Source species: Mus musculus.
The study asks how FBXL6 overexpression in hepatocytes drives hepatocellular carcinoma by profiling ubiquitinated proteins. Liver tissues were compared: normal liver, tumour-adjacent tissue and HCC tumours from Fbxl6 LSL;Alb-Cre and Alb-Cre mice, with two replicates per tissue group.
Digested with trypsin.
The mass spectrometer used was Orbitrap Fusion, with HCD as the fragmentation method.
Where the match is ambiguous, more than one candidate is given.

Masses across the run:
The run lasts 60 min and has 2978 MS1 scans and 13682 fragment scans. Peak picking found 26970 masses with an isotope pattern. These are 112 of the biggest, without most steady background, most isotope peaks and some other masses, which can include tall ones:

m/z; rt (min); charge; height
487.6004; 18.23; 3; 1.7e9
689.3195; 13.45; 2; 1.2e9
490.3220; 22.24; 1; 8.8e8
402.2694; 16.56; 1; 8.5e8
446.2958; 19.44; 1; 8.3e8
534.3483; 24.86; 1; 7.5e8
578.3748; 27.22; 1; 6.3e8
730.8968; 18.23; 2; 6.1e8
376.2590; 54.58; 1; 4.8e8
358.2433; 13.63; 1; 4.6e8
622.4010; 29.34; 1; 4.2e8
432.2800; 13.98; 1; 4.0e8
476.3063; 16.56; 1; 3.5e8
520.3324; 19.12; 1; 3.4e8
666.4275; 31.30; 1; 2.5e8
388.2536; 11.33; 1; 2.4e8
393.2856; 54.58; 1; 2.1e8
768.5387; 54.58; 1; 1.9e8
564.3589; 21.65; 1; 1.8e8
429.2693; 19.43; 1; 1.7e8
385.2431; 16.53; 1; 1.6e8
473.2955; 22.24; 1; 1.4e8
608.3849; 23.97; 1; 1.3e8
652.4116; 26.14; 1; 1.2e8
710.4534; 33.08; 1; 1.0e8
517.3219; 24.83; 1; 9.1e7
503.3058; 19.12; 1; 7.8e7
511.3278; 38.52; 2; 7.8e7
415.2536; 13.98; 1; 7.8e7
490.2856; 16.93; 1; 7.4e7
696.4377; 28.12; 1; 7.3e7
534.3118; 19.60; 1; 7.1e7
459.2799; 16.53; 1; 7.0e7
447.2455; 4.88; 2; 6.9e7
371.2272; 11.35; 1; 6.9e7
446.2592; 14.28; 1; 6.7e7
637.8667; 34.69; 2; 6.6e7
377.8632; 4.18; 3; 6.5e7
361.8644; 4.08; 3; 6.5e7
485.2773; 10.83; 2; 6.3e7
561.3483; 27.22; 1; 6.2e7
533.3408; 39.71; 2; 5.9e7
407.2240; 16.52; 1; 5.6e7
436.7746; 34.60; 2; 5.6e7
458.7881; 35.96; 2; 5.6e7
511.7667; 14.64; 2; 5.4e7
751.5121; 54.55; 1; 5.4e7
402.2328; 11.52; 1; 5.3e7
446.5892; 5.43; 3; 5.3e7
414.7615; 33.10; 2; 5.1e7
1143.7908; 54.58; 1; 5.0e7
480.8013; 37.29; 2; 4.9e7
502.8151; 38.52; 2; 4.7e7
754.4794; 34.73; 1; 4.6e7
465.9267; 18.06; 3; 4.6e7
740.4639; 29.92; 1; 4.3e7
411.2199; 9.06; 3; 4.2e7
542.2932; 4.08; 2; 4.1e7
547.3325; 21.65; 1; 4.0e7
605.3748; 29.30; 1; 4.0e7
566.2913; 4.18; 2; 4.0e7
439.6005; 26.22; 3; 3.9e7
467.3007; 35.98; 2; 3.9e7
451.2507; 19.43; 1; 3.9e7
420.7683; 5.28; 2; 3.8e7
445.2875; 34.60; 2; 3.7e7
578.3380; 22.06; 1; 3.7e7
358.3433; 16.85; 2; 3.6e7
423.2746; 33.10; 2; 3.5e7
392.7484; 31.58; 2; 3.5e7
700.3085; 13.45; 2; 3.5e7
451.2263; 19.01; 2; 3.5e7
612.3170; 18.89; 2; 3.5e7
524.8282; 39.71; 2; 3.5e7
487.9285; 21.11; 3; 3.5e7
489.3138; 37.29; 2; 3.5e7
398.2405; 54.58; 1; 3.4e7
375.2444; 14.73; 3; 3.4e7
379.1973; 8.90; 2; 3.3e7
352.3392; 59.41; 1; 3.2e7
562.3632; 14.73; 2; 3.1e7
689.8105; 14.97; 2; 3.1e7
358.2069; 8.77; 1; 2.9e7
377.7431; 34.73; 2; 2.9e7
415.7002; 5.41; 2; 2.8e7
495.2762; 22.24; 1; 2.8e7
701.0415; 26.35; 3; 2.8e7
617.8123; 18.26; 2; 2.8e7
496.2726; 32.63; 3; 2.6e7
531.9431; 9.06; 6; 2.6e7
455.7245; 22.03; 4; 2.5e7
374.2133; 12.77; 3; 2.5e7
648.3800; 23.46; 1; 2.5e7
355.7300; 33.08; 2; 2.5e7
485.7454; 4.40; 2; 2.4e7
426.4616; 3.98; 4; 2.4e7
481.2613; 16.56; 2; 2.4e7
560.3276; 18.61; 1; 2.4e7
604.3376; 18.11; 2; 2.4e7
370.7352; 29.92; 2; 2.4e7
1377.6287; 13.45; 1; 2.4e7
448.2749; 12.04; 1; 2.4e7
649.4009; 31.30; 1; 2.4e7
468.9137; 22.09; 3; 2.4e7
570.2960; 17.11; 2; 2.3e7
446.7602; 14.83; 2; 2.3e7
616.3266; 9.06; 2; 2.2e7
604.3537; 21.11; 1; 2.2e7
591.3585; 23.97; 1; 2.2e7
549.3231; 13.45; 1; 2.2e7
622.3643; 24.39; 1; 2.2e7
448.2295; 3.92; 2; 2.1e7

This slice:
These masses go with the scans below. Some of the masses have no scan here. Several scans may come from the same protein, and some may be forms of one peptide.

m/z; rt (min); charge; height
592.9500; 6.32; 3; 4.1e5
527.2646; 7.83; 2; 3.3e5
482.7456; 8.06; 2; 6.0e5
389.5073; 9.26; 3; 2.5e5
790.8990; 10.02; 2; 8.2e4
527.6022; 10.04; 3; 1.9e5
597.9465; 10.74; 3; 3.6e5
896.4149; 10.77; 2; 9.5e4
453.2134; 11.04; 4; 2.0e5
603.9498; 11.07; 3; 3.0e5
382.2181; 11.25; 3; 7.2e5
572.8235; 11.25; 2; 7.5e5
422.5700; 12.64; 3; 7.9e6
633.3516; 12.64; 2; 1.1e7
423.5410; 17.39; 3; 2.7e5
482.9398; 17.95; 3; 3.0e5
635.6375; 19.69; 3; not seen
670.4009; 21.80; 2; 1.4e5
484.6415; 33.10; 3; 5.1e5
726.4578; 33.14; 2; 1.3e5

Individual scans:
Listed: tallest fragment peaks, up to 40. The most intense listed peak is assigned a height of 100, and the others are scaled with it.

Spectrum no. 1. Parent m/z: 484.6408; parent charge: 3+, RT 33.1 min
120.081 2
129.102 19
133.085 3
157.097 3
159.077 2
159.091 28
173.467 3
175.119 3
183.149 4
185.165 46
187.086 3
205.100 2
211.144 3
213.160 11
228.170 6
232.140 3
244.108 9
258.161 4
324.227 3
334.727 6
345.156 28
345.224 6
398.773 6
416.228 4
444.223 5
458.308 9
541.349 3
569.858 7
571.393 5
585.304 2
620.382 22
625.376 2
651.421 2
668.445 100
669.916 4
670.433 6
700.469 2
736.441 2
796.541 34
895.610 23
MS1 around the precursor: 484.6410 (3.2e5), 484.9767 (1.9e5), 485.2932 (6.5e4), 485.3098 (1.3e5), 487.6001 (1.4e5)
Ion assignments: y1 +R = 175.119, y2 +G = 232.140, y3 +I = 345.224, y4 +I = 458.308, y5 +I = 571.393, y6 +P = 668.445, y6^2 = 334.727, y7 +K = 796.541, y7^2 = 398.773, y8 +V = 895.610, y9^2 +W = 541.349, y10^2 +G = 569.858, y11^2 +T = 620.382, y12^2 +V = 669.916, b2 +LV = 213.160, y6-NH3 = 651.421, a2 = 185.165, int. TG = 159.077, int. PI-CO = 183.149, int. PI = 211.144, int. VK = 228.170, int. GW = 244.108, int. PII = 324.227, int. TGW = 345.156, int. VTGW = 444.223, W immonium = 159.091
Ranking:
  LVTGWVKPIIIGR	secure

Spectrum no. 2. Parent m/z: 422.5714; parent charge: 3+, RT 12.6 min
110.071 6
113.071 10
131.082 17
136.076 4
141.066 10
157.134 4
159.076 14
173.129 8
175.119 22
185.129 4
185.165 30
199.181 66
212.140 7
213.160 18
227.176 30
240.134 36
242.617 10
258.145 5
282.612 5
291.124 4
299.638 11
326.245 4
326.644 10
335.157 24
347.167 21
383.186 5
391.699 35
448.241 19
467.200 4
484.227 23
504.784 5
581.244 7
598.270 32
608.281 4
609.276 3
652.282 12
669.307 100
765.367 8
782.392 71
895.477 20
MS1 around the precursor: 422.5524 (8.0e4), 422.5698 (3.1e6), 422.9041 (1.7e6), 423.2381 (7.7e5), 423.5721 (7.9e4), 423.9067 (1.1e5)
Ion assignments: y1 +R = 175.119, y3 +GD = 347.167, y4 +H = 484.227, y4^2 = 242.617, y5 +N = 598.270, y5^2 = 299.638, y6 +A = 669.307, y6^2 = 335.157, y7 +I = 782.392, y7^2 = 391.699, y8 +I = 895.477, y8^2 = 448.241, y9^2 +I = 504.784, b2 +GT = 159.076, b3 +V = 258.145, y4-NH3 = 467.200, y5-NH3 = 581.244, y5-NH3^2 = 291.124, y6-NH3 = 652.282, y6-NH3^2 = 326.644, y7-NH3 = 765.367, y7-NH3^2 = 383.186, b2-H2O = 141.066, b3-H2O = 240.134, a2 = 131.082, int. IA-CO = 157.134, int. IA = 185.129, int. VI-CO = 185.165, int. II-CO = 199.181, int. VI = 213.160, int. II = 227.176, int. VII = 326.245, H immonium = 110.071
Ranking:
  GTVIIIANHGDR	secure

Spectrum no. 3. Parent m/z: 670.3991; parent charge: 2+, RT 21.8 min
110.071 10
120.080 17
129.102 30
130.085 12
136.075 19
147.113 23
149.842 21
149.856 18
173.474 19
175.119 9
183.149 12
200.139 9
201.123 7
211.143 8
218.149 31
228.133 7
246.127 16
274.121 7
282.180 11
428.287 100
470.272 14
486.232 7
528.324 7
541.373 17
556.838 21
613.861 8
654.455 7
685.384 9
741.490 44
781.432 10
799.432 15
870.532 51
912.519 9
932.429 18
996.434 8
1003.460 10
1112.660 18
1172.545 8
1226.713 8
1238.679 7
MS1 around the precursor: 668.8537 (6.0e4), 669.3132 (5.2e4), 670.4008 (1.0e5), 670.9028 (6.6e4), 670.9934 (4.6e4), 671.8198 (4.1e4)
Ion assignments: y1 +K = 147.113, y2 +A = 218.149, y4 +PI = 428.287, y5 +L = 541.373, y6 +L = 654.455, y7 +S = 741.490, y8 +E = 870.532, y9 +K(+114.04) = 1112.660, y9^2 = 556.838, y10 +N = 1226.713, y10^2 = 613.861, b2 +IN = 228.133, b3 +K(+114.04) = 470.272, b6 +ESL = 799.432, b7 +L = 912.519, y1-H2O = 129.102, y1-NH3 = 130.085, y2-NH3 = 201.123, b6-H2O = 781.432, a2 = 200.139, int. LP-CO = 183.149, int. LP = 211.143, int. PIA = 282.180, int. NK(+114.04)E = 486.232
Ranking:
  INK(+114.04)ESLLPIAK	secure

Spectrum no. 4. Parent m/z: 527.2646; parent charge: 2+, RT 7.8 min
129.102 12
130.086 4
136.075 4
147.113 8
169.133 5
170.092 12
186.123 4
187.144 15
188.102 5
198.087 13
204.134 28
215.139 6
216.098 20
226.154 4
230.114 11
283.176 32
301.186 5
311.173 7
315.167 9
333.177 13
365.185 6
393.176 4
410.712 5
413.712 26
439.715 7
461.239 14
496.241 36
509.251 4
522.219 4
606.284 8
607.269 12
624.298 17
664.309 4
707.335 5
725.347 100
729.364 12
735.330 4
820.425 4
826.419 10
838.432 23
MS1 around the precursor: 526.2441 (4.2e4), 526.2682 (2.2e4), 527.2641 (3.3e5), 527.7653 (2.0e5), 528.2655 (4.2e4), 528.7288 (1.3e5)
Ion assignments: y1 +K = 147.113, y2 +G = 204.134, y3 +E = 333.177, y4 +Y = 496.241, y5 +Q = 624.298, y6 +T = 725.347, y7 +L = 838.432, b3 +GGT = 216.098, y1-H2O = 129.102, y1-NH3 = 130.086, y2-H2O = 186.123, y3-H2O = 315.167, y5-H2O = 606.284, y5-NH3 = 607.269, y6-H2O = 707.335, y7-H2O = 820.425, y7-H2O^2 = 410.712, y8-H2O^2 = 461.239, b3-H2O = 198.087, b4-H2O = 311.173, a3 = 188.102, int. TL-CO = 187.144, int. TL = 215.139, int. TQ = 230.114, int. TQY = 393.176, int. TQYE = 522.219, Y immonium = 136.075
Ranking:
  GGTLTQYEGK	secure

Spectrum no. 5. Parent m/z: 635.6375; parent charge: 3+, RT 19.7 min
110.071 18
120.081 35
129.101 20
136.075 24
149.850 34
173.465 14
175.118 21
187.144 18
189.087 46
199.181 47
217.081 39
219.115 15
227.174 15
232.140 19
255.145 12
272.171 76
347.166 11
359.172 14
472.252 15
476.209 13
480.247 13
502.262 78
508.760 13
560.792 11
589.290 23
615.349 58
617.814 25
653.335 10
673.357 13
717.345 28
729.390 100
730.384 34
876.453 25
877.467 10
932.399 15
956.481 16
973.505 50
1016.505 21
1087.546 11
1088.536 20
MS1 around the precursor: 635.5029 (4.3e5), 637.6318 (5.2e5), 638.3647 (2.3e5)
Ion assignments: y1 +R = 175.118, y2 +P = 272.171, y4 +TE = 502.262, y5 +L = 615.349, y6 +N = 729.390, y7 +F = 876.453, y8 +P = 973.505, y9 +D = 1088.536, b2 +SE = 217.081, b7 = 932.399, y2-NH3 = 255.145, y8-NH3 = 956.481, a2 = 189.087, int. PFN = 359.172, int. TQK(+114.04) = 472.252, F immonium = 120.081
Ranking:
  SETQK(+114.04)EDPFNLTEPR	secure

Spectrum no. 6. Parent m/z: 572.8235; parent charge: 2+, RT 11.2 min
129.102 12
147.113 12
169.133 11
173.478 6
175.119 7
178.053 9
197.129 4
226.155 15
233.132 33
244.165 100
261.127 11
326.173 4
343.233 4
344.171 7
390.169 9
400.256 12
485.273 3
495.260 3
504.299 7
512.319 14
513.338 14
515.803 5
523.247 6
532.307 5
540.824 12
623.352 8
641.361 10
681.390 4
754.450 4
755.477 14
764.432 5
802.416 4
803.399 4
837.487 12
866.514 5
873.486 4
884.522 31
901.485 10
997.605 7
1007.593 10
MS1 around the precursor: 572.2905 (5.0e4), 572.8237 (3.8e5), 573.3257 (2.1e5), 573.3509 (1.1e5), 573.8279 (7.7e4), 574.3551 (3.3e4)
Ion assignments: y1 +K = 147.113, y2 +P = 244.165, y3 +V = 343.233, y4 +G = 400.256, y5 +L = 513.338, y6 +K(+114.04) = 755.477, y7 +E = 884.522, y8 +L = 997.605, b2 +M(+15.99)L = 261.127, b3 +E = 390.169, b6 +K(+114.04)LG = 802.416, b7 +V = 901.485, y1-H2O = 129.102, y2-H2O = 226.155, y7-H2O = 866.514, b2-CH4SO = 197.129, b3-CH4SO = 326.173, b5-CH4SO = 681.390, b7-CH4SO = 837.487, a2 = 233.132, a7 = 873.486, precursor-CH4SO^2 = 540.824, int. LEK(+114.04) = 485.273, int. K(+114.04)LGV = 512.319
Ranking:
  M(+15.99)LEK(+114.04)LGVPK	secure

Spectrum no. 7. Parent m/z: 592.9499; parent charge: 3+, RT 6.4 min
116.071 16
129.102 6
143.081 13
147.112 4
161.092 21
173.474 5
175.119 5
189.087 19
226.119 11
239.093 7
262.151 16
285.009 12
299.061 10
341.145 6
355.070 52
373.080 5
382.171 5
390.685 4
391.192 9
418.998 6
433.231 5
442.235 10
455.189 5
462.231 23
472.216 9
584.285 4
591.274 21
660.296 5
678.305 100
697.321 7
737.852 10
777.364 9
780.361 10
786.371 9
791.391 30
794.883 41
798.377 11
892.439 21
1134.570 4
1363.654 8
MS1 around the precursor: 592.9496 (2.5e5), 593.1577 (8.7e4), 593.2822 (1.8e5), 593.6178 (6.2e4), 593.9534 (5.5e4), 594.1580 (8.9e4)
Ion assignments: y1 +R = 175.119, y2 +S = 262.151, y3 +E = 391.192, y4 +A = 462.231, y5 +E = 591.274, y6 +S = 678.305, y7 +I = 791.391, y8 +T = 892.439, y9 +K(+114.04) = 1134.570, y11 +DN = 1363.654, y13^2 +PQ = 794.883, b2 +ST = 189.087, y6-H2O = 660.296, y13-NH3^2 = 786.371, a2 = 161.092, int. PQ = 226.119, int. PQD = 341.145, int. PQDN = 455.189, int. DNK(+114.04) = 472.216, int. PQDNK(+114.04)T = 798.377
Ranking:
  STPQDNK(+114.04)TISEAESR	secure

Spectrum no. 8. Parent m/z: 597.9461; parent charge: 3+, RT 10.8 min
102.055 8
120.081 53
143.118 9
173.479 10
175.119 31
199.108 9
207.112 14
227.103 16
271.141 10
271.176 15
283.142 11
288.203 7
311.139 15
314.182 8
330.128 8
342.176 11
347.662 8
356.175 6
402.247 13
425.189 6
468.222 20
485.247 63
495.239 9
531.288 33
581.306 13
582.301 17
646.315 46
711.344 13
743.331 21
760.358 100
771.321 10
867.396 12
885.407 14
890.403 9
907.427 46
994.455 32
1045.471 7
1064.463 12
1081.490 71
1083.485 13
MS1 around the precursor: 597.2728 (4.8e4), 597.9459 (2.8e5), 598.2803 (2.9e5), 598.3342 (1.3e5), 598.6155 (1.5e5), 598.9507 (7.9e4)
Ion assignments: y1 +R = 175.119, y2 +L = 288.203, y3 +N = 402.247, y4 +E = 531.288, y5 +D = 646.315, y6 +N = 760.358, y7 +F = 907.427, y8 +S = 994.455, y9 +S = 1081.490, b2 +AK(+114.04) = 314.182, b4 +GN = 485.247, b5 +P = 582.301, b6 +E = 711.344, b6^2 = 356.175, b8 +SS = 885.407, y2-NH3 = 271.176, y6-NH3 = 743.331, y7-NH3 = 890.403, y9-NH3 = 1064.463, b4-NH3 = 468.222, b5-NH3^2 = 283.142, b6-NH3^2 = 347.662, b8-H2O = 867.396, int. PE-CO = 199.108, int. PE = 227.103, E immonium = 102.055, F immonium = 120.081
Ranking:
  AK(+114.04)GNPESSFNDENLR	secure

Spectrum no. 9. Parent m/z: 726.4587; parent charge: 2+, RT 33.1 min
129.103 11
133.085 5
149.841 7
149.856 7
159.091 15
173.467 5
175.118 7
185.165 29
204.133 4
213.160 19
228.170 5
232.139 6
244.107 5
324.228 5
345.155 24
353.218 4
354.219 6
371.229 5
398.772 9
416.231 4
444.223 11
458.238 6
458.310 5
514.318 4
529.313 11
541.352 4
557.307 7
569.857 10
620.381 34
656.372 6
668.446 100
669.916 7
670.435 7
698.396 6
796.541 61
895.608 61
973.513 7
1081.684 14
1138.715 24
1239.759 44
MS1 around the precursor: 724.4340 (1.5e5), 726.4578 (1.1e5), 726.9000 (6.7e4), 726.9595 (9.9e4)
The same neutral mass as scan 1, in a different charge state and at about the same time. The peaks in common include that scan's y6, y7, y7^2, y8, y9^2, y10^2, y11^2 and y12^2.
Ion assignments: y1 +R = 175.118, y2 +G = 232.139, y4 +II = 458.310, y6 +PI = 668.446, y7 +K = 796.541, y7^2 = 398.772, y8 +V = 895.608, y9 +W = 1081.684, y9^2 = 541.352, y10 +G = 1138.715, y10^2 = 569.857, y11 +T = 1239.759, y11^2 = 620.381, y12^2 +V = 669.916, b2 +LV = 213.160, b4 +TG = 371.229, b5 +W = 557.307, b6 +V = 656.372, b4-H2O = 353.218, a2 = 185.165, a5 = 529.313, int. VK = 228.170, int. GW = 244.107, int. PII = 324.228, int. TGW = 345.155, int. VTGW = 444.223, W immonium = 159.091
Ranking:
  LVTGWVKPIIIGR	secure

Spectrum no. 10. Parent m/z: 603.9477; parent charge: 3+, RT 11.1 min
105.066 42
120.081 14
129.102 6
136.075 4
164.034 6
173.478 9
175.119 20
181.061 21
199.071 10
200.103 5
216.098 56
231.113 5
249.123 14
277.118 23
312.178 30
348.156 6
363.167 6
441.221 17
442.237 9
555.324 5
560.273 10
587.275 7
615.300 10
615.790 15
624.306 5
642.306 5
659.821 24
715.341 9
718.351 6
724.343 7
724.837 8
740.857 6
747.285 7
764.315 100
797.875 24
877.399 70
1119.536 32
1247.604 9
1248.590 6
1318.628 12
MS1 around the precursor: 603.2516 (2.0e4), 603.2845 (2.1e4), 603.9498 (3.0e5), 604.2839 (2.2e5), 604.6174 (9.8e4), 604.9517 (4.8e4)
Ion assignments: y1 +R = 175.119, y2 +H = 312.178, y3 +E = 441.221, y5 +C(+57.02)Y = 764.315, y6 +I = 877.399, y7 +K(+114.04) = 1119.536, y7^2 = 560.273, y8 +Q = 1247.604, y8^2 = 624.306, y9 +A = 1318.628, y9^2 = 659.821, y10^2 +E = 724.343, y11^2 +F = 797.875, b2 +SQ = 216.098, b3 +F = 363.167, y5-NH3 = 747.285, y8-H2O^2 = 615.300, y8-NH3^2 = 615.790, y10-H2O^2 = 715.341, b2-NH3 = 199.071, int. AQ = 200.103, int. FE-CO = 249.123, int. FE = 277.118, int. FEA = 348.156, int. AQK(+114.04)I = 555.324, F immonium = 120.081, Y immonium = 136.075
Ranking:
  SQFEAQK(+114.04)IC(+57.02)YEHR	secure

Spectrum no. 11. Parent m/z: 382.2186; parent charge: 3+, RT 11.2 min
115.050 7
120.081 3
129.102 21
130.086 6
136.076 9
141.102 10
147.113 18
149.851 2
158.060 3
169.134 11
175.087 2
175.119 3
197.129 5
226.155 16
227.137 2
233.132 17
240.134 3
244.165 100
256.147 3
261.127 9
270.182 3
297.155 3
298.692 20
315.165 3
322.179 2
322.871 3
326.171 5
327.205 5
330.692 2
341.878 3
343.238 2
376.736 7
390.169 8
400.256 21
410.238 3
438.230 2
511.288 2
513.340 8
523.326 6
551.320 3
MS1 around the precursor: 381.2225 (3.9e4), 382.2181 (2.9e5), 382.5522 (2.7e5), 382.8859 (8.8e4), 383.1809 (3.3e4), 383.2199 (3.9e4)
Same neutral mass as scan 6, at another charge and at about the same time. Shared peaks include scan 6's b2, b3, y1, y2, y3, y4 and y5.
Ion assignments: y1 +K = 147.113, y2 +P = 244.165, y3 +V = 343.238, y4 +G = 400.256, y5 +L = 513.340, b2 +M(+15.99)L = 261.127, b3 +E = 390.169, y1-H2O = 129.102, y1-NH3 = 130.086, y2-H2O = 226.155, y2-NH3 = 227.137, b2-CH4SO = 197.129, b3-CH4SO = 326.171, a2 = 233.132, int. LGV = 270.182
Ranking:
  M(+15.99)LEK(+114.04)LGVPK	secure

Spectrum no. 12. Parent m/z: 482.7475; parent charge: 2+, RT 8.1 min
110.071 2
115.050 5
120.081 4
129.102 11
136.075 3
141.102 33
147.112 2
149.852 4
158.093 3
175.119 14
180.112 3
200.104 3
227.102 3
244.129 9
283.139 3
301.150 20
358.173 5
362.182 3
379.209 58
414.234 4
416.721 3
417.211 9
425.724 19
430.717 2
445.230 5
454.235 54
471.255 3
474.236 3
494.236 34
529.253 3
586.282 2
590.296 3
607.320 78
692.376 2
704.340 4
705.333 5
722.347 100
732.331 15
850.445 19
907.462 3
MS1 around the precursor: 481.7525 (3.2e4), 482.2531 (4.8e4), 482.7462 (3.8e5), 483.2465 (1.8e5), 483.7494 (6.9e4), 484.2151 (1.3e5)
Ion assignments: y1 +R = 175.119, y3 +GF = 379.209, y4 +D = 494.236, y5 +L = 607.320, y6 +D = 722.347, b2 +K(+114.04)D = 358.173, b3 +L = 471.255, b4 +D = 586.282, y1-NH3 = 158.093, y3-NH3 = 362.182, y5-NH3 = 590.296, y6-H2O = 704.340, precursor-NH3^2 = 474.236, F immonium = 120.081
Ranking:
  K(+114.04)DLDGFR	secure

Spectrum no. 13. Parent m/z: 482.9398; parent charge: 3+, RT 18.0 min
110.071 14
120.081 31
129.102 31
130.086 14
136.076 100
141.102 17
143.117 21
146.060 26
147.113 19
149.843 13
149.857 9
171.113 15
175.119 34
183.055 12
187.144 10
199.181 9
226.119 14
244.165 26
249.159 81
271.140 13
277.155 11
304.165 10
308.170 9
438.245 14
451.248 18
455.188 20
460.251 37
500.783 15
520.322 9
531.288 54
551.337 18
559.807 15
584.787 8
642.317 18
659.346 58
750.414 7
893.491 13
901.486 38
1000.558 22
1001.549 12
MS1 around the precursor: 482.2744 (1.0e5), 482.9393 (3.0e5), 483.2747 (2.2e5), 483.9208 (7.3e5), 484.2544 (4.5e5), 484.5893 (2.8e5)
Ion assignments: y1 +R = 175.119, y4 +GLD = 460.251, y5 +A = 531.288, y6 +Q = 659.346, y7 +K(+114.04) = 901.486, y7^2 = 451.248, y8 +V = 1000.558, y8^2 = 500.783, b2 +YI = 277.155, y6-NH3 = 642.317, a2 = 249.159, int. IG-CO = 143.117, int. IG = 171.113, Y immonium = 136.076
Ranking:
  YIGIVK(+114.04)QAGLDR	secure

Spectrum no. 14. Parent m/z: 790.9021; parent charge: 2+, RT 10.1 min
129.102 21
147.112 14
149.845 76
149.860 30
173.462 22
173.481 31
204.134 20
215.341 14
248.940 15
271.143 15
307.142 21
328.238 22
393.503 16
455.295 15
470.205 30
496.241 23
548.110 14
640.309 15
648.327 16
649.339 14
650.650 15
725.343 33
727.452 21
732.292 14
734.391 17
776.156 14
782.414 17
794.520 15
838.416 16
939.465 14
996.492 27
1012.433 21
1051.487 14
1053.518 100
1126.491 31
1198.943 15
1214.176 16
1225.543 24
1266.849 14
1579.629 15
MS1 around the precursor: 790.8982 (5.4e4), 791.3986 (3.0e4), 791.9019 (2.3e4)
Compared with scan 4, the neutral mass is about 527.28 Da heavier. Recurring here: scan 4's y1, y2, y4, y6 and y7.
Ion assignments: y1 +K = 147.112, y2 +G = 204.134, y4 +YE = 496.241, y6 +TQ = 725.343, y7 +L = 838.416, y8 +T = 939.465, y9 +G = 996.492, y10 +G = 1053.518, y11^2 +K(+114.04) = 648.327, y1-H2O = 129.102
Ranking:
  ADVK(+114.04)GGTLTQYEGK	secure

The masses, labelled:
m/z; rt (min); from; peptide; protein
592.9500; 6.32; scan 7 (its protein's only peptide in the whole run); STPQDNK(+114.04)TISEAESR; Tvp23b (rests on one peptide)
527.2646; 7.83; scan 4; GGTLTQYEGK; Ugp2
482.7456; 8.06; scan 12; K(+114.04)DLDGFR; Ugp2
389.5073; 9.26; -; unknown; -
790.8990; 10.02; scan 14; ADVK(+114.04)GGTLTQYEGK; Ugp2
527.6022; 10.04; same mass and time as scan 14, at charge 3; ADVK(+114.04)GGTLTQYEGK; Ugp2
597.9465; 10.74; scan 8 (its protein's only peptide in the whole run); AK(+114.04)GNPESSFNDENLR; Cyp2d11 (rests on one peptide)
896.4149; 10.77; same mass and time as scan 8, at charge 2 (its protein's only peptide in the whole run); AK(+114.04)GNPESSFNDENLR; Cyp2d11 (rests on one peptide)
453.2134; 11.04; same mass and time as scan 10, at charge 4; SQFEAQK(+114.04)IC(+57.02)YEHR; Idh1
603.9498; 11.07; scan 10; SQFEAQK(+114.04)IC(+57.02)YEHR; Idh1
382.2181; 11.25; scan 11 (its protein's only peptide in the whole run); M(+15.99)LEK(+114.04)LGVPK; Aif1 (rests on one peptide)
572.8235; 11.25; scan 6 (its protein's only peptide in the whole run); M(+15.99)LEK(+114.04)LGVPK; Aif1 (rests on one peptide)
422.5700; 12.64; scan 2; GTVIIIANHGDR; Ugp2
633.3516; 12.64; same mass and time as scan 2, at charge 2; GTVIIIANHGDR; Ugp2
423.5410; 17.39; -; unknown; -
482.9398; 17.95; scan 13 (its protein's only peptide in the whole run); YIGIVK(+114.04)QAGLDR; Hnrnpf (rests on one peptide)
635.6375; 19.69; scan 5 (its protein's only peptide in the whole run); SETQK(+114.04)EDPFNLTEPR; Znf281 (rests on one peptide)
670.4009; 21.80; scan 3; INK(+114.04)ESLLPIAK; Ugp2
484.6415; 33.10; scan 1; LVTGWVKPIIIGR; Idh1
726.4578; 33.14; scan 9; LVTGWVKPIIIGR; Idh1

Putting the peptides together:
- Scans 1, 9 and 10: 2 peptides of Isocitrate dehydrogenase [NADP] cytoplasmic (Idh1, O88844). These scans cover residues 120-132 and 237-249 of its 414 residues.
- Scans 2, 3, 4, 12 and 14: 5 peptides of UTP--glucose-1-phosphate uridylyltransferase (Ugp2, Q91ZJ5). These scans cover residues 53-59, 196-206, 288-301 and 474-485 of its 508 residues.